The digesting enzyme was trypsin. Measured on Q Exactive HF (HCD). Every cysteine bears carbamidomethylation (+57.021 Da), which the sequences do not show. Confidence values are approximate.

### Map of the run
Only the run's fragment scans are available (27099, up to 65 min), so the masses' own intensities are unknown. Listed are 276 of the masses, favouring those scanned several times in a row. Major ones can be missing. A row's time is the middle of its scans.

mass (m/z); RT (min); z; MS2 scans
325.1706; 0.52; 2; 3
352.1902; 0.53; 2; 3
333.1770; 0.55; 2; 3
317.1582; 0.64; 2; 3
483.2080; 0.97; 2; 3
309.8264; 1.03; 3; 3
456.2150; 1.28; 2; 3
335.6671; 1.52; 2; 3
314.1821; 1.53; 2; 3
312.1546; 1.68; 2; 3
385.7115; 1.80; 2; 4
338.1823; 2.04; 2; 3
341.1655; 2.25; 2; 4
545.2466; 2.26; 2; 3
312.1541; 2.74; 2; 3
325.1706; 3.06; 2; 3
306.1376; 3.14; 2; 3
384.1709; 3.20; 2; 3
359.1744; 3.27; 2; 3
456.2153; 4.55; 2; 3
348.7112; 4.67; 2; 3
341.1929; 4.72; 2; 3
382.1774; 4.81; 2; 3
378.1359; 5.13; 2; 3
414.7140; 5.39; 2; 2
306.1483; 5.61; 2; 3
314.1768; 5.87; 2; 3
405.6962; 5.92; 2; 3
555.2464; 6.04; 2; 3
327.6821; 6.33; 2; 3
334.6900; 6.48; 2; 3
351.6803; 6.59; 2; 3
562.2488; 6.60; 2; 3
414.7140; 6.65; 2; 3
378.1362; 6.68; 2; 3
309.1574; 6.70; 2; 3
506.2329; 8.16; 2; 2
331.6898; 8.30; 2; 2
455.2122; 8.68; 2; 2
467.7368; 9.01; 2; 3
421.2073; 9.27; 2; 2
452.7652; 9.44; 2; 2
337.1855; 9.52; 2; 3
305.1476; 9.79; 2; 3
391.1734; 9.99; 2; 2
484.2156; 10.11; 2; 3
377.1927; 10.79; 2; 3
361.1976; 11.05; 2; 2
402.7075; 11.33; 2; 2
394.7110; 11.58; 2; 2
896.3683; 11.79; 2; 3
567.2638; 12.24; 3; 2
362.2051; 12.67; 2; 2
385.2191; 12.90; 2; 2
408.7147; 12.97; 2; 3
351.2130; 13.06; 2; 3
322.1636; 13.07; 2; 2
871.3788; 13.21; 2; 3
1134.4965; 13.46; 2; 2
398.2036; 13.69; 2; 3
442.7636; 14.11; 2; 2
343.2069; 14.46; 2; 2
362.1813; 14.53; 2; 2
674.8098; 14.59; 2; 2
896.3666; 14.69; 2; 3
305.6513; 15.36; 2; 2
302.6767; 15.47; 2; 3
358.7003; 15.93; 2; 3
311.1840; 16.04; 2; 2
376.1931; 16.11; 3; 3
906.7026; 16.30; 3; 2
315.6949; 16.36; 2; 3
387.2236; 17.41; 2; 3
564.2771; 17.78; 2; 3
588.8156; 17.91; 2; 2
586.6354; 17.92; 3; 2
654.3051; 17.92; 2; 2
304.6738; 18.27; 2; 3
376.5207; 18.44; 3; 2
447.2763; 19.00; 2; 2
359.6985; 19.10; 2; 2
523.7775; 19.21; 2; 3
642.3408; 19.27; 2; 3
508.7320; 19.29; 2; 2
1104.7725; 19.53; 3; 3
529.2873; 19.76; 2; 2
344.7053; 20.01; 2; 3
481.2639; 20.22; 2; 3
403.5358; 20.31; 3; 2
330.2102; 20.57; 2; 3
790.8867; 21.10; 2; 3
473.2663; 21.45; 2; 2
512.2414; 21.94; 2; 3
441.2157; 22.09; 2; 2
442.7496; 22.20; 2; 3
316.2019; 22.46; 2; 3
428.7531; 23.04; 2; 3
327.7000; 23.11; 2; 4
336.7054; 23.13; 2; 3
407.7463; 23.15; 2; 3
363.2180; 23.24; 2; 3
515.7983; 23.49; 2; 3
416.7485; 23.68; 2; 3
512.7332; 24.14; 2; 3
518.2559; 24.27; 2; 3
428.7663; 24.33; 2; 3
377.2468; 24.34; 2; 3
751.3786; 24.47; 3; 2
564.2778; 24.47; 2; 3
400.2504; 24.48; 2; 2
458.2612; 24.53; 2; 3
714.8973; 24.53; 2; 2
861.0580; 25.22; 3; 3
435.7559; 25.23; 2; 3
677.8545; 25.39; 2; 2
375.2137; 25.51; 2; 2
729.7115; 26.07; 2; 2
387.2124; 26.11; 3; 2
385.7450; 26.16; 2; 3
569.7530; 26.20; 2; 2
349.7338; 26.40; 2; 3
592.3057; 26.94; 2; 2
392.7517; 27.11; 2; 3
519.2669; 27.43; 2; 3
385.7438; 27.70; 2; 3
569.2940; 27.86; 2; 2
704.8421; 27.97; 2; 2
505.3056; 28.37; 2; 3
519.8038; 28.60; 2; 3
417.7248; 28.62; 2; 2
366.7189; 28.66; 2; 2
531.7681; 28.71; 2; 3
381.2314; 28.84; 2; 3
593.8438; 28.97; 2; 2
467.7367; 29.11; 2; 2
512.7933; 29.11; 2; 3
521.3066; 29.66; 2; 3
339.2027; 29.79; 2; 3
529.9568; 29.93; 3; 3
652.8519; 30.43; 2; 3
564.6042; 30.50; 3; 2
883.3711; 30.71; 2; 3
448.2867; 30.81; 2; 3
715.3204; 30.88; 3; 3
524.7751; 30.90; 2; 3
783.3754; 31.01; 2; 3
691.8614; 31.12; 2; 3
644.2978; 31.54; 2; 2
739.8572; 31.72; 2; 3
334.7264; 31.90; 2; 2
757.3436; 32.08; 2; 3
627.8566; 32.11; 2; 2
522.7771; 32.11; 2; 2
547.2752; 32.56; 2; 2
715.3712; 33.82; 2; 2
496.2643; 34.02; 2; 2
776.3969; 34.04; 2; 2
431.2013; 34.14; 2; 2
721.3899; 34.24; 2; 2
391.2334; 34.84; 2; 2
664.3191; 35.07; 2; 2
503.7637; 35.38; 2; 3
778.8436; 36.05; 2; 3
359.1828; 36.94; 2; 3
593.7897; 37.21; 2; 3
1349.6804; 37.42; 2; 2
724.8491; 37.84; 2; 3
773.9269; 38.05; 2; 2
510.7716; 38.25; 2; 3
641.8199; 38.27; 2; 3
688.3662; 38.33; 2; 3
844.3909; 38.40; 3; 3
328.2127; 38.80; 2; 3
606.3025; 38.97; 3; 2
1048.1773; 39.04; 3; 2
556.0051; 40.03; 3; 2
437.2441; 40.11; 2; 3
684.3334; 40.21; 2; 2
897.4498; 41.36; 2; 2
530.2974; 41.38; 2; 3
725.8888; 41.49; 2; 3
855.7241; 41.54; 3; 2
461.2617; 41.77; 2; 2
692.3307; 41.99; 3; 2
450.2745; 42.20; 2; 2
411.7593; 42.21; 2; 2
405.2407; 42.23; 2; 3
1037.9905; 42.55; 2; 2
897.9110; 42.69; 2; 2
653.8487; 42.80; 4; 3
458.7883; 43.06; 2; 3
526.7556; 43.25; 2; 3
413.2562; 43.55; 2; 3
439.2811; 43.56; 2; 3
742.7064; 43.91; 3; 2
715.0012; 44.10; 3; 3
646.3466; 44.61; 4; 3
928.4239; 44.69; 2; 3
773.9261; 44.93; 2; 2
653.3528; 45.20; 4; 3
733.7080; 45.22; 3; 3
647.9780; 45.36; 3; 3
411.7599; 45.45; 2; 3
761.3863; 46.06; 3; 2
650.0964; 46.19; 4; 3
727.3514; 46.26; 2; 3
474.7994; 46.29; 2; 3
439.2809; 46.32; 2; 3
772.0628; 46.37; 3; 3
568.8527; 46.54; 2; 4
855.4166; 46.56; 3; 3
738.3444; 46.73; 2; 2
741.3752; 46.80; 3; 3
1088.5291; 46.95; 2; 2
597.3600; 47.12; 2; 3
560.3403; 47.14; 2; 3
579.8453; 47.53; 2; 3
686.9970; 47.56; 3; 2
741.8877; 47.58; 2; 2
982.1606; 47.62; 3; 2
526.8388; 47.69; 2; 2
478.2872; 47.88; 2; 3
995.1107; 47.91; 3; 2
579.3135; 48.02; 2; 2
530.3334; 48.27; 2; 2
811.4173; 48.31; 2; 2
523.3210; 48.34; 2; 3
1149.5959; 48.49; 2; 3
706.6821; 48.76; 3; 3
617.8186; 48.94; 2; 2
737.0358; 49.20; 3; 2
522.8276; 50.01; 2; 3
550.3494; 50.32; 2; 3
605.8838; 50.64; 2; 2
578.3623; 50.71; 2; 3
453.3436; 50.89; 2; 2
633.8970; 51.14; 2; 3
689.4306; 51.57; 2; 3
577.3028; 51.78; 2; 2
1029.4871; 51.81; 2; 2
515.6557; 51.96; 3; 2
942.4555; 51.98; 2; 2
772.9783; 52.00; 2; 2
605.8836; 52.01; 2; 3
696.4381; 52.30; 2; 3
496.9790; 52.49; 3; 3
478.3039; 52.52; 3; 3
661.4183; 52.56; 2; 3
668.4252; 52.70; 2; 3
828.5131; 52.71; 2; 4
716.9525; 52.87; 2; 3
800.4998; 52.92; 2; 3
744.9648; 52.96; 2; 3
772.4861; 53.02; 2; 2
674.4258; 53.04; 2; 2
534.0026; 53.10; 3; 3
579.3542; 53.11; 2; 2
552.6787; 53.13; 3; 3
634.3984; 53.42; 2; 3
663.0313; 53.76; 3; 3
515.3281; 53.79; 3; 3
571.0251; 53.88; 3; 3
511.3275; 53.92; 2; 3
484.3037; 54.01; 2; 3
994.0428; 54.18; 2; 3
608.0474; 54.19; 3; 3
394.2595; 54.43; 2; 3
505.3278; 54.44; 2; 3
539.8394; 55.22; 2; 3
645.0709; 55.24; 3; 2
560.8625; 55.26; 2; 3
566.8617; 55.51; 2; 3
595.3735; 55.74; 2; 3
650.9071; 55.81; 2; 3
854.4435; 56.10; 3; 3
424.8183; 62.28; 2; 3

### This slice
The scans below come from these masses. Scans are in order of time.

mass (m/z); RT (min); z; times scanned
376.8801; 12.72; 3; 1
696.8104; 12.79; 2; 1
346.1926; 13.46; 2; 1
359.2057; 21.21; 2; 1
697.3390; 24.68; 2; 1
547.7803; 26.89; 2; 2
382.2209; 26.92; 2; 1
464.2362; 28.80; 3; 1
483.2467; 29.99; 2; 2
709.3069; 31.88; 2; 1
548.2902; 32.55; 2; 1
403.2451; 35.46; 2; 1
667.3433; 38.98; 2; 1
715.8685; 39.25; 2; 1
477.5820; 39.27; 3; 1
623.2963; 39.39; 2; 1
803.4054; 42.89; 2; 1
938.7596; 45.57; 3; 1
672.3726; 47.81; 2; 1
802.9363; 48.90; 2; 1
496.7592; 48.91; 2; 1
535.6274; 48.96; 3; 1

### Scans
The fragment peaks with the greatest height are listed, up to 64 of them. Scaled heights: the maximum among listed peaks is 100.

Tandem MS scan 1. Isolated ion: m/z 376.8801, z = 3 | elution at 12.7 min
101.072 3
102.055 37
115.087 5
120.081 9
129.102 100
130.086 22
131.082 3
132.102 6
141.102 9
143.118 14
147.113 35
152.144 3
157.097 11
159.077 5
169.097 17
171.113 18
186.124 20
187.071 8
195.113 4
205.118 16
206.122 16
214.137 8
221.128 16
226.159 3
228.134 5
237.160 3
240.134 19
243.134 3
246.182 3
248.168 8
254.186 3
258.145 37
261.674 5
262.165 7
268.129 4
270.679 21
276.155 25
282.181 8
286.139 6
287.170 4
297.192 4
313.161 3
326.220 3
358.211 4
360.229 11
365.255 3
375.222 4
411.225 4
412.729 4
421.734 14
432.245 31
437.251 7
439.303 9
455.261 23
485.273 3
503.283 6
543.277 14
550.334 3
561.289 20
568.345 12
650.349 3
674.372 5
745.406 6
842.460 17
Peak assignments:
- 147.11: y1
- 276.16: y2
- 375.22: y3
- 432.25: y4
- 561.29: y5
- 674.37: y6
- 745.41: y7
- 842.46: y8
- 421.73: y8++
- 159.08: b2
- 287.17: b3
- 455.26: b5
- 228.13: b5++
- 568.35: b6
- 129.10: y1-H2O
- 130.09: y1-NH3
- 258.15: y2-H2O
- 543.28: y5-H2O
- 412.73: y8-H2O++
- 437.25: b5-H2O
- 550.33: b6-H2O
- 131.08: a2
- 268.13: int. EGV-H2O
- 282.18: int. PAL
- 286.14: int. EGV
- 297.19: int. KPA
- 411.23: int. PALE
- 102.06: immonium E
Peptide matches:
1) TGKPALEGVEK [0.99]

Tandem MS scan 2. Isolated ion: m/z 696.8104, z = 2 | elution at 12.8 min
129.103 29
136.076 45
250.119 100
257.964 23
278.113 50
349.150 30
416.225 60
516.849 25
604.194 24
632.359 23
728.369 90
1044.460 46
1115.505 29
Peak assignments:
- 416.23: y4
- 728.37: y7
- 1044.46: y10
- 1115.51: y11
- 278.11: b2
- 349.15: b3
- 250.12: a2
- 136.08: immonium Y
Peptide matches:
1) NYASNDPTNPSGR [0.90]

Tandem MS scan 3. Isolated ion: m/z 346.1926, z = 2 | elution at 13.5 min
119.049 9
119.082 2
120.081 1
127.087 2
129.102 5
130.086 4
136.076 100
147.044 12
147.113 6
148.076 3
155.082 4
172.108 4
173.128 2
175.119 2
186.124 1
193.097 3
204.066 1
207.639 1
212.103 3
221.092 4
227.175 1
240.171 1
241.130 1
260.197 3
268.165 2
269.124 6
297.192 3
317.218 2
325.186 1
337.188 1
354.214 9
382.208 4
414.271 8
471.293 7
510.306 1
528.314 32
Peak assignments:
- 147.11: y1
- 260.20: y2
- 317.22: y3
- 414.27: y4
- 207.64: y4++
- 471.29: y5
- 528.31: y6
- 221.09: b2
- 129.10: y1-H2O
- 130.09: y1-NH3
- 193.10: a2
- 337.19: precursor-H2O++
- 127.09: int. GP-CO
- 155.08: int. GP
- 212.10: int. GGP
- 268.17: int. PGL
- 269.12: int. GGPG
- 325.19: int. GPGL
- 136.08: immonium Y
Peptide matches:
1) YGGPGLK [0.99]

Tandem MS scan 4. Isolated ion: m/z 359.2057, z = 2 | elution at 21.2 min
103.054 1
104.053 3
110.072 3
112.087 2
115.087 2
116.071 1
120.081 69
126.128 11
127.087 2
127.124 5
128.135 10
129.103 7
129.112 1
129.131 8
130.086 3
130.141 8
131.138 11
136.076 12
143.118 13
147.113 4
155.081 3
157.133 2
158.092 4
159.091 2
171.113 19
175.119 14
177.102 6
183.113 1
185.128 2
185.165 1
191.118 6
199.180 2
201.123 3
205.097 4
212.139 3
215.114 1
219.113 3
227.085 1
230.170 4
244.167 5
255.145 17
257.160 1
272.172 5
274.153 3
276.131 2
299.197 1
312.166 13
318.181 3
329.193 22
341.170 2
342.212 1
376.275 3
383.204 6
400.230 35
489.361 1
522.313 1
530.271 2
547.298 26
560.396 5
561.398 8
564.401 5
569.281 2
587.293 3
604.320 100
Peak assignments:
- 175.12: y1
- 272.17: y2
- 329.19: y3
- 400.23: y4
- 547.30: y5
- 274.15: y5++
- 604.32: y6
- 171.11: b2
- 318.18: b3
- 158.09: y1-NH3
- 255.15: y2-NH3
- 312.17: y3-NH3
- 383.20: y4-NH3
- 530.27: y5-NH3
- 587.29: y6-NH3
- 143.12: a2
- 127.09: int. GP-CO
- 155.08: int. GP
- 177.10: int. GF-CO
- 191.12: int. FA-CO
- 205.10: int. GF
- 219.11: int. FA
- 112.09: immonium R-NH3
- 120.08: immonium F
- 129.11: immonium R
Peptide matches:
1) IGFAGPR [0.99]

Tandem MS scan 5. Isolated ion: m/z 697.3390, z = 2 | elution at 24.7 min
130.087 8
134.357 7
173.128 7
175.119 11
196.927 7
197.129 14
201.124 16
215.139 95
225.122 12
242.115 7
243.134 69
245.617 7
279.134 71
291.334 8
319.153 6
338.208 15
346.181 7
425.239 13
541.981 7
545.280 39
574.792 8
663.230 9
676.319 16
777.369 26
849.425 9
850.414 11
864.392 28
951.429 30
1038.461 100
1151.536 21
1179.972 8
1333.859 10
Peak assignments:
- 175.12: y1
- 346.18: y3
- 545.28: y6
- 676.32: y7
- 777.37: y8
- 864.39: y9
- 951.43: y10
- 1038.46: y11
- 1151.54: y12
- 243.13: b2
- 225.12: b2-H2O
- 338.21: b3-H2O
- 425.24: b4-H2O
- 215.14: a2
- 173.13: int. IS-CO
- 201.12: int. IS
Peptide matches:
1) ELISSSTMGAAGNR [0.99]

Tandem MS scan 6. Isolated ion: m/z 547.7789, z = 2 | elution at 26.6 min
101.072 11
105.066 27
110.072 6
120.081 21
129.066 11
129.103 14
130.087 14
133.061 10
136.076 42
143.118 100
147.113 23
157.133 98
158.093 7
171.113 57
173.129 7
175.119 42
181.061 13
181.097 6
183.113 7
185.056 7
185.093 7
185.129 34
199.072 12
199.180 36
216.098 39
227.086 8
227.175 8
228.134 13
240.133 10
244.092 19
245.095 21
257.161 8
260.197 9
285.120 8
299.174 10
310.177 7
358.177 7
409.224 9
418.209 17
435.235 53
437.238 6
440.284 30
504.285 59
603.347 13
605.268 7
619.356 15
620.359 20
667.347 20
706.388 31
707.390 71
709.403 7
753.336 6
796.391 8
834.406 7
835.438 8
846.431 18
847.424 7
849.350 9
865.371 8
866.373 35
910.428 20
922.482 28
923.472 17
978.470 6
Peak assignments:
- 147.11: y1
- 260.20: y2
- 504.29: y4
- 667.35: y5
- 796.39: y6
- 910.43: y7
- 185.13: b2
- 299.17: b3
- 129.10: y1-H2O
- 130.09: y1-NH3
- 440.28: y4-CH4SO
- 603.35: y5-CH4SO
- 846.43: y7-CH4SO
- 157.13: a2
- 358.18: int. PM[Oxidation]L
- 136.08: immonium Y
Peptide matches:
1) ALNEYPM[Oxidation]LK [0.99]

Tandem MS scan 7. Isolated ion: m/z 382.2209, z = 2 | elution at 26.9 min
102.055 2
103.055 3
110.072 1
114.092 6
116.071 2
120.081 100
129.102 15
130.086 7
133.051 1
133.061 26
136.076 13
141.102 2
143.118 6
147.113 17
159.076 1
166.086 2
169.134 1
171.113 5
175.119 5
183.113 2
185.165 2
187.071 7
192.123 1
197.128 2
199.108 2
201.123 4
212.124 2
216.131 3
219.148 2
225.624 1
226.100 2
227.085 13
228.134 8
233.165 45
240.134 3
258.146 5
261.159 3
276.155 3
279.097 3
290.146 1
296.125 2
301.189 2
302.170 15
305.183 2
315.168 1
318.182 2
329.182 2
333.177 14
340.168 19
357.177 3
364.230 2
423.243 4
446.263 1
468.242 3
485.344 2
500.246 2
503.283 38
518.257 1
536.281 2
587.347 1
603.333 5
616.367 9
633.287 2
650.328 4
Peak assignments:
- 147.11: y1
- 276.16: y2
- 333.18: y3
- 446.26: y4
- 503.28: y5
- 616.37: y6
- 261.16: b2
- 318.18: b3
- 129.10: y1-H2O
- 130.09: y1-NH3
- 258.15: y2-H2O
- 315.17: y3-H2O
- 233.17: a2
- 143.12: int. IG-CO
- 159.08: int. GE-CO
- 171.11: int. IG
- 187.07: int. GE
- 228.13: int. GLG
- 357.18: int. GLGE
- 102.06: immonium E
- 120.08: immonium F
Peptide matches:
1) FIGLGEK [0.99]

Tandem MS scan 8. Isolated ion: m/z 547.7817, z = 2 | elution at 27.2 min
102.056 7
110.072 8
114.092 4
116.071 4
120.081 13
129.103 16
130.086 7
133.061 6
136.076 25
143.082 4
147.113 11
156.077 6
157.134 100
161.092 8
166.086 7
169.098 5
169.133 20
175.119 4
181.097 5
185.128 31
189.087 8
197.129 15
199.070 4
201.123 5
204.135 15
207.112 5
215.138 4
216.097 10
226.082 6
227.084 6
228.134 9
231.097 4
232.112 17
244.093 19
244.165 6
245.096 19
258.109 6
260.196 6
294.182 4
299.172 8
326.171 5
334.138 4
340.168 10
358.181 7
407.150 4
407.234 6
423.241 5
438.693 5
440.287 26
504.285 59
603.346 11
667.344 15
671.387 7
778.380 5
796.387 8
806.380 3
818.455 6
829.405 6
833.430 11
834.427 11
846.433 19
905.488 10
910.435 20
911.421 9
The same precursor as scan 6. The peaks in common include that scan's b2, b3, y1, y2, y4, y5, y6 and y7.
Peak assignments:
- 147.11: y1
- 260.20: y2
- 407.23: y3
- 504.29: y4
- 667.34: y5
- 796.39: y6
- 910.44: y7
- 185.13: b2
- 299.17: b3
- 129.10: y1-H2O
- 130.09: y1-NH3
- 440.29: y4-CH4SO
- 603.35: y5-CH4SO
- 778.38: y6-H2O
- 846.43: y7-CH4SO
- 157.13: a2
- 216.10: int. NE-CO
- 226.08: int. NE-H2O
- 228.13: int. LN
- 244.09: int. NE
- 245.10: int. PM[Oxidation]
- 358.18: int. PM[Oxidation]L
- 102.06: immonium E
- 136.08: immonium Y
Peptide matches:
1) ALNEYPM[Oxidation]LK [0.99]

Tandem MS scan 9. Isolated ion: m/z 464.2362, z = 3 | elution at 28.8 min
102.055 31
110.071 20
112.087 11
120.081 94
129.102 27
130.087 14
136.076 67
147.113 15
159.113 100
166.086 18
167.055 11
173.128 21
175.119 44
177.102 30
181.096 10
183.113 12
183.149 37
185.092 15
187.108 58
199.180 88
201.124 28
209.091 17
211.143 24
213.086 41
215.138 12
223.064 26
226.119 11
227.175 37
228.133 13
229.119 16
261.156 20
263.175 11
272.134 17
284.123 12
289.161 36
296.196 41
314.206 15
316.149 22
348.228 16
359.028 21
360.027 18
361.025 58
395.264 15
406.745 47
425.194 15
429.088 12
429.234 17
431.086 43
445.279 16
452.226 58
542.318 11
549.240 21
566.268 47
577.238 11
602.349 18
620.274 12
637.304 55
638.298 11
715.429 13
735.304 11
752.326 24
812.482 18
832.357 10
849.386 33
Peak assignments:
- 175.12: y1
- 289.16: y2
- 452.23: y3
- 566.27: y4
- 637.30: y5
- 752.33: y6
- 849.39: y7
- 425.19: y7++
- 227.18: b2
- 314.21: b3
- 542.32: b5
- 272.13: y2-NH3
- 549.24: y4-NH3
- 620.27: y5-NH3
- 735.30: y6-NH3
- 832.36: y7-NH3
- 296.20: b3-H2O
- 395.26: b4-H2O
- 199.18: a2
- 284.12: int. PDA
- 316.15: int. SVE
- 429.23: int. LSVE
- 102.06: immonium E
- 112.09: immonium R-NH3
- 136.08: immonium Y
Peptide matches:
1) LLSVEPDANYNR [0.99]

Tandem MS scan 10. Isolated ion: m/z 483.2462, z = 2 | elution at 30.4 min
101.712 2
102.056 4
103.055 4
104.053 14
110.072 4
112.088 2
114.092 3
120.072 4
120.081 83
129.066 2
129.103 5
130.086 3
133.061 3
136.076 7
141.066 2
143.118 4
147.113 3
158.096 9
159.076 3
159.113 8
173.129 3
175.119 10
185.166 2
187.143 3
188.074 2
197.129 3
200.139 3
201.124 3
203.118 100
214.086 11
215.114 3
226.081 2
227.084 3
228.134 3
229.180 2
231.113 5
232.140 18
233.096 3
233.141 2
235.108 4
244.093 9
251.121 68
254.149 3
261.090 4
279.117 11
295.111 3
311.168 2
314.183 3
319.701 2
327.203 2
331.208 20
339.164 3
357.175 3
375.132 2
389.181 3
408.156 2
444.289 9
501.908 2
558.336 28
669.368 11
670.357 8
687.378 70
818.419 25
Peak assignments:
- 175.12: y1
- 232.14: y2
- 331.21: y3
- 444.29: y4
- 558.34: y5
- 687.38: y6
- 818.42: y7
- 279.12: b2
- 408.16: b3
- 215.11: y2-NH3
- 314.18: y3-NH3
- 669.37: y6-H2O
- 670.36: y6-NH3
- 251.12: a2
- 200.14: int. NI-CO
- 226.08: int. EN-H2O
- 228.13: int. NI
- 233.10: int. ME-CO
- 244.09: int. EN
- 261.09: int. ME
- 327.20: int. NIV
- 339.16: int. ENI-H2O
- 357.18: int. ENI
- 375.13: int. MEN
- 102.06: immonium E
- 104.05: immonium M
- 112.09: immonium R-NH3
- 120.08: immonium F
- 233.14: y2 13C
Peptide matches:
1) FMENIVGR [0.99]

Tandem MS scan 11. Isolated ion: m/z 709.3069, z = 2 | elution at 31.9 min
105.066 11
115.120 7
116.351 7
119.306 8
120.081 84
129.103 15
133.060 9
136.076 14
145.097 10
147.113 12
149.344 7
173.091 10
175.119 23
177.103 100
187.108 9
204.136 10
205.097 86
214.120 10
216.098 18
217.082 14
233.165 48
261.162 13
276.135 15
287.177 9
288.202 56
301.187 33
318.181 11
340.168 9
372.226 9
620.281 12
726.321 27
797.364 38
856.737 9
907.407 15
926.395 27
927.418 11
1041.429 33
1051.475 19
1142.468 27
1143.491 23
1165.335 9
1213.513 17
Peak assignments:
- 175.12: y1
- 288.20: y2
- 726.32: y5
- 797.36: y6
- 926.40: y7
- 1041.43: y8
- 1142.47: y9
- 1213.51: y10
- 205.10: b2
- 276.14: b3
- 177.10: a2
- 145.10: int. AT-CO
- 173.09: int. AT
- 217.08: int. TD
- 120.08: immonium F
- 136.08: immonium Y
Peptide matches:
1) GFATDEACYDIR [0.99]

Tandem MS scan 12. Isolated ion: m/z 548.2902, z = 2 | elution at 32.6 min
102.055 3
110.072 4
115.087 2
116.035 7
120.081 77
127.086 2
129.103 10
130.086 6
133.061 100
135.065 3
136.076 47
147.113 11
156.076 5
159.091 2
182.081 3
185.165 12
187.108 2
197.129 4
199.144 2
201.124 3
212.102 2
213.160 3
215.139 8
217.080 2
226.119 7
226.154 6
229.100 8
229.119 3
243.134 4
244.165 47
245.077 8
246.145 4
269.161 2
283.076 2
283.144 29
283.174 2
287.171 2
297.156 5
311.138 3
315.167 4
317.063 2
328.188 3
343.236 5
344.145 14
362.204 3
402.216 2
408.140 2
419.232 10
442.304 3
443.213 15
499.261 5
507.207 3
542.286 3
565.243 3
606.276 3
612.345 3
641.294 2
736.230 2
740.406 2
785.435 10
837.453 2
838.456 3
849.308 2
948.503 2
Peak assignments:
- 147.11: y1
- 244.17: y2
- 343.24: y3
- 442.30: y4
- 785.44: y7
- 948.50: y8
- 311.14: b2
- 129.10: y1-H2O
- 130.09: y1-NH3
- 226.15: y2-H2O
- 283.14: a2
- 197.13: int. VP
- 199.14: int. VV
- 201.12: int. EV-CO
- 217.08: int. DE-CO
- 229.12: int. EV
- 245.08: int. DE
- 328.19: int. EVV
- 344.15: int. DEV
- 408.14: int. YDE
- 443.21: int. DEVV
- 507.21: int. YDEV
- 102.06: immonium E
- 120.08: immonium F
- 136.08: immonium Y
Peptide matches:
1) FYDEVVVPK [0.99]

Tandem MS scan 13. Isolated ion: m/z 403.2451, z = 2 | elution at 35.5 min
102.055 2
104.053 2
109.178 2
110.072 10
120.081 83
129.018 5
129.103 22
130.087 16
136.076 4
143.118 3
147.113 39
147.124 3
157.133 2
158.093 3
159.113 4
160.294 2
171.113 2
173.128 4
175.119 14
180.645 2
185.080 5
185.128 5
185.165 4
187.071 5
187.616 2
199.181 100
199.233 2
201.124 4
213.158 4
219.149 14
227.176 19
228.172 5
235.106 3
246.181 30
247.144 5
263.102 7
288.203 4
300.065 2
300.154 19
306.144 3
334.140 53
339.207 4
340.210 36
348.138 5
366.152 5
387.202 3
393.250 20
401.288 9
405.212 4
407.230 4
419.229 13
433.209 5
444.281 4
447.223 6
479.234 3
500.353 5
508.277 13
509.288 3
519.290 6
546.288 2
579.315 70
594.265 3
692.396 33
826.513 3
Peak assignments:
- 147.11: y1
- 246.18: y2
- 393.25: y3
- 508.28: y4
- 579.32: y5
- 692.40: y6
- 227.18: b2
- 129.10: y1-H2O
- 130.09: y1-NH3
- 228.17: y2-H2O
- 199.18: a2
- 157.13: int. LA-CO
- 185.13: int. LA
- 187.07: int. AD
- 219.15: int. FV-CO
- 235.11: int. DF-CO
- 247.14: int. FV
- 263.10: int. DF
- 300.15: int. LAD
- 334.14: int. ADF
- 433.21: int. ADFV
- 447.22: int. LADF
- 120.08: immonium F
Peptide matches:
1) LLADFVK [0.99]

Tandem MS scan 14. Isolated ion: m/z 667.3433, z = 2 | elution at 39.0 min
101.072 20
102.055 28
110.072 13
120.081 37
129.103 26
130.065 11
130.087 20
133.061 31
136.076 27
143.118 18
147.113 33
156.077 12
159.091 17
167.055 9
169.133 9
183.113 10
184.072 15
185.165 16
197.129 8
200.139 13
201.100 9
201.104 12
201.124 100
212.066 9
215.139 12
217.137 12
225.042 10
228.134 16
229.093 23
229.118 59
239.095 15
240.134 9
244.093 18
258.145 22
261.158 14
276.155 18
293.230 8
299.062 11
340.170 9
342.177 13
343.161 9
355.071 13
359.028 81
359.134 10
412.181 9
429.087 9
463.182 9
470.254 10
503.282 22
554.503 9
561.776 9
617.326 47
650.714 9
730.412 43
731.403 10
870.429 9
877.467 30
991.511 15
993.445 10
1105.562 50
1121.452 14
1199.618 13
Peak assignments:
- 147.11: y1
- 276.16: y2
- 503.28: y4
- 617.33: y5
- 730.41: y6
- 991.51: y8
- 1105.56: y9
- 229.12: b2
- 343.16: b3
- 129.10: y1-H2O
- 130.09: y1-NH3
- 258.15: y2-H2O
- 201.12: a2
- 200.14: int. LN-CO
- 201.10: int. NN-CO
- 228.13: int. LN
- 229.09: int. NN
- 244.09: int. EN
- 261.16: int. FL
- 342.18: int. LNN
- 102.06: immonium E
- 120.08: immonium F
Peptide matches:
1) VENNFLNNLEK [0.99]

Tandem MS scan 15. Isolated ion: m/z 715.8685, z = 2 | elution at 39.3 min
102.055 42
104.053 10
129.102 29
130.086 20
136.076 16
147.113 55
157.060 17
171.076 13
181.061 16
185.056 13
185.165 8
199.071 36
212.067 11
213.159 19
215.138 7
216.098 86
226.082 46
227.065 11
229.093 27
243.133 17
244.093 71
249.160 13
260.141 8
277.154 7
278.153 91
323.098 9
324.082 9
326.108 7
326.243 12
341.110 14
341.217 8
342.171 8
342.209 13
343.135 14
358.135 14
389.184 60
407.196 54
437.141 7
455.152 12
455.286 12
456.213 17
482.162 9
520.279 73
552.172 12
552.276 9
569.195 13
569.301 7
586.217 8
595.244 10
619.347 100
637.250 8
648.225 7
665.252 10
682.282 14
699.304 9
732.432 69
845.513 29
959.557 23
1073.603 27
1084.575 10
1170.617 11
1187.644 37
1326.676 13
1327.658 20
Peak assignments:
- 147.11: y1
- 278.15: y2
- 407.20: y3
- 520.28: y4
- 619.35: y5
- 732.43: y6
- 845.51: y7
- 959.56: y8
- 1073.60: y9
- 1187.64: y10
- 244.09: b2
- 358.14: b3
- 586.22: b5
- 699.30: b6
- 129.10: y1-H2O
- 130.09: y1-NH3
- 260.14: y2-H2O
- 389.18: y3-H2O
- 1170.62: y10-NH3
- 226.08: b2-H2O
- 227.07: b2-NH3
- 341.11: b3-NH3
- 455.15: b4-NH3
- 569.20: b5-NH3
- 682.28: b6-NH3
- 216.10: a2
- 185.17: int. IV-CO
- 213.16: int. IV
- 215.14: int. IE-CO
- 229.09: int. NN
- 243.13: int. IE
- 326.24: int. LIV
- 341.22: int. NLI
- 343.14: int. NNN
- 455.29: int. IVIE
- 102.06: immonium E
- 104.05: immonium M
Peptide matches:
1) NENNNLIVIEMK [0.99]

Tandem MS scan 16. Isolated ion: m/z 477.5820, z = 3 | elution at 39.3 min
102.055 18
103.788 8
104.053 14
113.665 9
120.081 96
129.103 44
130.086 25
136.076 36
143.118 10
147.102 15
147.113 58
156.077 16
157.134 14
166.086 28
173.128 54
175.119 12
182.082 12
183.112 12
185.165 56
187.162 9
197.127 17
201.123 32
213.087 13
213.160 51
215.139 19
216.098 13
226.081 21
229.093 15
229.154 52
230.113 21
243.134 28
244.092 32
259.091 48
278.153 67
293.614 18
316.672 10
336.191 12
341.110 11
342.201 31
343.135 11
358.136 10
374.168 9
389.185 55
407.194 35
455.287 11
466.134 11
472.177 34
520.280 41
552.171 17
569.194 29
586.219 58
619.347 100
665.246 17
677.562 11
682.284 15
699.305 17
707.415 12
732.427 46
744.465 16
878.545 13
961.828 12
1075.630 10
The same neutral mass as scan 15, in a different charge state and at about the same time. Shared peaks include scan 15's b5, b6, y1, y2, y3, y4, y5 and y6.
Peak assignments:
- 147.11: y1
- 278.15: y2
- 407.19: y3
- 520.28: y4
- 619.35: y5
- 732.43: y6
- 244.09: b2
- 358.14: b3
- 472.18: b4
- 586.22: b5
- 699.31: b6
- 129.10: y1-H2O
- 130.09: y1-NH3
- 389.19: y3-H2O
- 226.08: b2-H2O
- 341.11: b3-NH3
- 569.19: b5-NH3
- 682.28: b6-NH3
- 216.10: a2
- 185.17: int. IV-CO
- 213.16: int. IV
- 215.14: int. IE-CO
- 229.09: int. NN
- 243.13: int. IE
- 342.20: int. VIE
- 343.14: int. NNN
- 455.29: int. IVIE
- 102.06: immonium E
- 104.05: immonium M
Peptide matches:
1) NENNNLIVIEMK [0.99]

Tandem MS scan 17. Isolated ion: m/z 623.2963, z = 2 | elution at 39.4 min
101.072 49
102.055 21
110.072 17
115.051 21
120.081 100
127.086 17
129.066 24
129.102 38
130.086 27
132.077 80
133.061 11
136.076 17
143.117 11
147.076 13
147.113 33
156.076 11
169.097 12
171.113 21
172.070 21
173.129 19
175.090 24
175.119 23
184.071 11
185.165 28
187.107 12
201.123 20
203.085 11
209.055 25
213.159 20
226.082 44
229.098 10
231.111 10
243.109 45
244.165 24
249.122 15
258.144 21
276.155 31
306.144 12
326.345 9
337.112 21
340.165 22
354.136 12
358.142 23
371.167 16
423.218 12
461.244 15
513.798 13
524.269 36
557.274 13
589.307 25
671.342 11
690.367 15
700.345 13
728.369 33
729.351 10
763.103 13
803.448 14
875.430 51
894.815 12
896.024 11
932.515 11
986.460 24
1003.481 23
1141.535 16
Peak assignments:
- 147.11: y1
- 276.16: y2
- 423.22: y3
- 524.27: y4
- 671.34: y5
- 728.37: y6
- 875.43: y7
- 1003.48: y8
- 243.11: b2
- 371.17: b3
- 129.10: y1-H2O
- 130.09: y1-NH3
- 258.14: y2-H2O
- 986.46: y8-NH3
- 557.27: y9-H2O++
- 226.08: b2-NH3
- 354.14: b3-NH3
- 306.14: int. GFT
- 101.07: immonium Q
- 102.06: immonium E
- 120.08: immonium F
Peptide matches:
1) NQQFGFTFEK [0.99]

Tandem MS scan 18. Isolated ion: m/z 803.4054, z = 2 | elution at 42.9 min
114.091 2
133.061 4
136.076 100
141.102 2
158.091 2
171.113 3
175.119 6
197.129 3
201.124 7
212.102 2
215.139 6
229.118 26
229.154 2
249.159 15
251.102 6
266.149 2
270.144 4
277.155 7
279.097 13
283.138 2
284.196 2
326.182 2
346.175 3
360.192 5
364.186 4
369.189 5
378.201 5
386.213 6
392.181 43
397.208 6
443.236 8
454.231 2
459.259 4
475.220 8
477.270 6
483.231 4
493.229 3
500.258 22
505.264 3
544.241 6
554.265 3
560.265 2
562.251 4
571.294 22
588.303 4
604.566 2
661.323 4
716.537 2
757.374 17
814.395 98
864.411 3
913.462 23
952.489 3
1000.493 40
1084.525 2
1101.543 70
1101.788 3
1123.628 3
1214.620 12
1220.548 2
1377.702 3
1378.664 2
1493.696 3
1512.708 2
Peak assignments:
- 175.12: y1
- 386.21: y4
- 443.24: y5
- 500.26: y6
- 571.29: y7
- 757.37: y8
- 814.40: y9
- 913.46: y10
- 1000.49: y11
- 1101.54: y12
- 1214.62: y13
- 1377.70: y14
- 229.12: b2
- 392.18: b3
- 505.26: b4
- 158.09: y1-NH3
- 369.19: y4-NH3
- 483.23: y6-NH3
- 554.27: y7-NH3
- 1084.53: y12-NH3
- 588.30: b5-H2O
- 201.12: a2
- 364.19: a3
- 477.27: a4
- 197.13: int. IT-H2O
- 212.10: int. GGP
- 215.14: int. IT
- 249.16: int. YI-CO
- 251.10: int. DY-CO
- 277.16: int. YI
- 279.10: int. DY
- 283.14: int. AGGP
- 360.19: int. YIT-H2O
- 378.20: int. YIT
- 493.23: int. DYIT
- 136.08: immonium Y
Peptide matches:
1) IDYITSVGWAGGPGGR [0.99]

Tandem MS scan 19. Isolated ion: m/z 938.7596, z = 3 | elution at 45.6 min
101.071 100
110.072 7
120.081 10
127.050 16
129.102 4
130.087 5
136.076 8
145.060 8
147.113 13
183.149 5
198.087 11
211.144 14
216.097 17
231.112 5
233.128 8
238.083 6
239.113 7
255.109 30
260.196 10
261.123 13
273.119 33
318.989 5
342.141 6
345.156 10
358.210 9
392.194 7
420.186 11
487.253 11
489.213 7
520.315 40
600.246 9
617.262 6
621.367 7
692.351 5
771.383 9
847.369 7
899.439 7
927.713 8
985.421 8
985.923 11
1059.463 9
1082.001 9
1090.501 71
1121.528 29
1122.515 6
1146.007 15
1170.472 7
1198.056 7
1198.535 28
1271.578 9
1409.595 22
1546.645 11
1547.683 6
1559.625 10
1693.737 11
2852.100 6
Peak assignments:
- 147.11: y1
- 260.20: y2
- 520.32: y4
- 621.37: y5
- 1409.60: y13
- 985.42: y17++
- 1090.50: y19++
- 1198.06: y21++
- 1271.58: y22++
- 145.06: b2
- 273.12: b3
- 420.19: b4
- 1121.53: b10
- 1693.74: b15
- 847.37: b15++
- 129.10: y1-H2O
- 130.09: y1-NH3
- 1082.00: y19-NH3++
- 1146.01: y20-NH3++
- 127.05: b2-H2O
- 255.11: b3-H2O
- 489.21: b5-H2O
- 617.26: b6-H2O
- 392.19: a4
- 183.15: int. PL-CO
- 198.09: int. SQ-H2O
- 211.14: int. PL
- 216.10: int. SQ
- 233.13: int. PY-CO
- 261.12: int. PY
- 358.21: int. PLF
- 487.25: int. PLFE
- 771.38: int. PLFEFH
- 101.07: immonium Q
- 110.07: immonium H
- 120.08: immonium F
- 136.08: immonium Y
- 985.92: y17++ 13C
Peptide matches:
1) GSQFSQPLFEFHGACPGCGETPYIK [0.99]

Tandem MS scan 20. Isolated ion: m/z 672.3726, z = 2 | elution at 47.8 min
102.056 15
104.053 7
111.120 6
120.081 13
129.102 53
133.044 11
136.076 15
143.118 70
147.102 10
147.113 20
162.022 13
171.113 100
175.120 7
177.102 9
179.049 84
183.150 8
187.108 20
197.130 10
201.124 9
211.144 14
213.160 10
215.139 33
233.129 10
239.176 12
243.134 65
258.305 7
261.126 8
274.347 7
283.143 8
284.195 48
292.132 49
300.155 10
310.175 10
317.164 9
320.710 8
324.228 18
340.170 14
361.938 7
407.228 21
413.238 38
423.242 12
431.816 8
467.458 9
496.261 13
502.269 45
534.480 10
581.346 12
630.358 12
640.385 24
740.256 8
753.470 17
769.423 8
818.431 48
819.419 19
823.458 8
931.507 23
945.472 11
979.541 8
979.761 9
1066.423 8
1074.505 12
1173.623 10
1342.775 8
Peak assignments:
- 179.05: y1
- 292.13: y2
- 502.27: y4
- 630.36: y5
- 818.43: y7
- 931.51: y8
- 1173.62: y10
- 171.11: b2
- 284.20: b3
- 413.24: b4
- 143.12: a2
- 183.15: int. PI-CO
- 211.14: int. PI
- 213.16: int. VL
- 215.14: int. LE-CO
- 243.13: int. LE
- 300.16: int. EIG
- 317.16: int. GMK
- 324.23: int. PIL
- 102.06: immonium E
- 104.05: immonium M
- 133.04: immonium C(cam)
Peptide matches:
1) AVLEIGMKPILC [0.99]

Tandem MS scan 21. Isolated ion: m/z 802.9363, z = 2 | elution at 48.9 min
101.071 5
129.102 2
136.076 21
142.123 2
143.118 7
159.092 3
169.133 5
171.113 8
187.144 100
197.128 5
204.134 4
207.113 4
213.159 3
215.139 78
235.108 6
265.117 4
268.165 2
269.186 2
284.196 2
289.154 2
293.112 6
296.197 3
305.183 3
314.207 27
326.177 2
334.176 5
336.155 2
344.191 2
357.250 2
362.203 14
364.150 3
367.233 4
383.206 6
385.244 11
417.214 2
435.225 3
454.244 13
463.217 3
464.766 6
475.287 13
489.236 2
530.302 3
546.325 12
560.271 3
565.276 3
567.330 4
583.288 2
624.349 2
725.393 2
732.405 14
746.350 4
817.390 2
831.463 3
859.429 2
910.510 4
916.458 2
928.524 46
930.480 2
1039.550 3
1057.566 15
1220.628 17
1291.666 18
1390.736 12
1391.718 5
Peak assignments:
- 204.13: y2
- 305.18: y3
- 362.20: y4
- 475.29: y5
- 546.33: y6
- 732.41: y7
- 831.46: y8
- 928.52: y9
- 464.77: y9++
- 1057.57: y10
- 1220.63: y11
- 1291.67: y12
- 1390.74: y13
- 215.14: b2
- 314.21: b3
- 385.24: b4
- 129.10: y1-H2O
- 344.19: y4-H2O
- 910.51: y9-H2O
- 1039.55: y10-H2O
- 197.13: b2-H2O
- 296.20: b3-H2O
- 367.23: b4-H2O
- 530.30: b5-H2O
- 187.14: a2
- 357.25: a4
- 143.12: int. VA-CO
- 171.11: int. VA
- 207.11: int. AY-CO
- 213.16: int. IV
- 235.11: int. AY
- 265.12: int. YE-CO
- 284.20: int. IVA
- 293.11: int. YE
- 334.18: int. VAY
- 364.15: int. AYE
- 383.21: int. PVW
- 454.24: int. PVWA
- 463.22: int. VAYE
- 489.24: int. YEPV
- 567.33: int. PVWAI
- 624.35: int. PVWAIG
- 136.08: immonium Y
- 159.09: immonium W
Peptide matches:
1) TIVAYEPVWAIGTGK [0.99]

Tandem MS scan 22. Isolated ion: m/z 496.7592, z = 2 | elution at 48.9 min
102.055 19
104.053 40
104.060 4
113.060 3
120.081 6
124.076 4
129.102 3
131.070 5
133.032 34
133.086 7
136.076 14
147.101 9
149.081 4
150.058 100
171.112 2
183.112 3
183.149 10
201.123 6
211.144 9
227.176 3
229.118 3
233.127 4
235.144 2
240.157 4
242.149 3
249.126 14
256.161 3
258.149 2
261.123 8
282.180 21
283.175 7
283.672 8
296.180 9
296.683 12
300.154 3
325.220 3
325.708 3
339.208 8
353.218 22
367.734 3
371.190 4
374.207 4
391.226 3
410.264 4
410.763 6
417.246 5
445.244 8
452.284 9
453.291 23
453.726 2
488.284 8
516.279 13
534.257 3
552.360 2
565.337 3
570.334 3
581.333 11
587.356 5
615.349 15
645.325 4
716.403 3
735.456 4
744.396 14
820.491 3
Peak assignments:
- 150.06: y1
- 249.13: y2
- 261.12: b2
- 374.21: b3
- 445.24: b4
- 516.28: b5
- 615.35: b6
- 744.40: b7
- 233.13: a2
- 417.25: a4
- 488.28: a5
- 587.36: a6
- 171.11: int. AV
- 183.15: int. PL-CO
- 201.12: int. VE-CO
- 211.14: int. PL
- 229.12: int. VE
- 242.15: int. AAV
- 282.18: int. PLA
- 300.15: int. AVE
- 353.22: int. PLAA
- 371.19: int. AAVE
- 452.28: int. PLAAV
- 581.33: int. PLAAVE
- 102.06: immonium E
- 104.05: immonium M
- 136.08: immonium Y
Peptide matches:
1) YPLAAVEVM [0.99]

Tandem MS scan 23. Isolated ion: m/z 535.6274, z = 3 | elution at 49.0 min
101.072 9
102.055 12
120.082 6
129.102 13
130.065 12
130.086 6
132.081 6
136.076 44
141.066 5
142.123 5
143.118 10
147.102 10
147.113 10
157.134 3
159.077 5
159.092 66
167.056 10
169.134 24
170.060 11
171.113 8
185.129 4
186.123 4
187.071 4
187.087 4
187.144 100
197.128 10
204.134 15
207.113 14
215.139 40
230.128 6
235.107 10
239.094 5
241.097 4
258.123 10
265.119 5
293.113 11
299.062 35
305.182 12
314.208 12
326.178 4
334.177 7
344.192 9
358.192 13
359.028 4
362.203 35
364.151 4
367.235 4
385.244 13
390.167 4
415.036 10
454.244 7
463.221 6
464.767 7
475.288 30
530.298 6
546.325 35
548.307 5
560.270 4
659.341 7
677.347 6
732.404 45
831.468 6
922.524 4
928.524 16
Same neutral mass as scan 21, at another charge and at about the same time. Recurring here: scan 21's y3, y4, y5, y6, y7, y8, y9 and y9++.
Peak assignments:
- 147.11: y1
- 204.13: y2
- 305.18: y3
- 362.20: y4
- 475.29: y5
- 546.33: y6
- 732.40: y7
- 831.47: y8
- 928.52: y9
- 464.77: y9++
- 215.14: b2
- 314.21: b3
- 385.24: b4
- 548.31: b5
- 677.35: b6
- 129.10: y1-H2O
- 130.09: y1-NH3
- 186.12: y2-H2O
- 344.19: y4-H2O
- 358.19: y7-NH3++
- 197.13: b2-H2O
- 367.24: b4-H2O
- 530.30: b5-H2O
- 659.34: b6-H2O
- 187.14: a2
- 141.07: int. GT-H2O
- 143.12: int. VA-CO
- 157.13: int. AI-CO
- 159.08: int. GT
- 171.11: int. VA
- 185.13: int. AI
- 207.11: int. AY-CO
- 230.13: int. WA-CO
- 235.11: int. AY
- 258.12: int. WA
- 265.12: int. YE-CO
- 293.11: int. YE
- 334.18: int. VAY
- 364.15: int. AYE
- 390.17: int. YEP
- 454.24: int. PVWA
- 463.22: int. VAYE
- 102.06: immonium E
- 136.08: immonium Y
- 159.09: immonium W
Peptide matches:
1) TIVAYEPVWAIGTGK [0.99]

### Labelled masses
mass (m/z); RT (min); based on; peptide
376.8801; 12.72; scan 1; TGKPALEGVEK
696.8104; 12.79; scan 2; NYASNDPTNPSGR
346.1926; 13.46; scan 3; YGGPGLK
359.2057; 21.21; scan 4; IGFAGPR
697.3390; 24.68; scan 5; ELISSSTMGAAGNR
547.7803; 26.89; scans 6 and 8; ALNEYPM[Oxidation]LK
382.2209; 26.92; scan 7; FIGLGEK
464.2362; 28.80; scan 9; LLSVEPDANYNR
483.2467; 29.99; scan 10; FMENIVGR
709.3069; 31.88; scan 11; GFATDEACYDIR
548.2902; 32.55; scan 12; FYDEVVVPK
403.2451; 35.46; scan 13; LLADFVK
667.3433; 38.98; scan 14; VENNFLNNLEK
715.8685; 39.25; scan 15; NENNNLIVIEMK
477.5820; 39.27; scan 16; NENNNLIVIEMK
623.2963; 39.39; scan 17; NQQFGFTFEK
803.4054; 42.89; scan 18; IDYITSVGWAGGPGGR
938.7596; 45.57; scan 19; GSQFSQPLFEFHGACPGCGETPYIK
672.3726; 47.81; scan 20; AVLEIGMKPILC
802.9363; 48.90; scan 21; TIVAYEPVWAIGTGK
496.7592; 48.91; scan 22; YPLAAVEVM
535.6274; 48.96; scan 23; TIVAYEPVWAIGTGK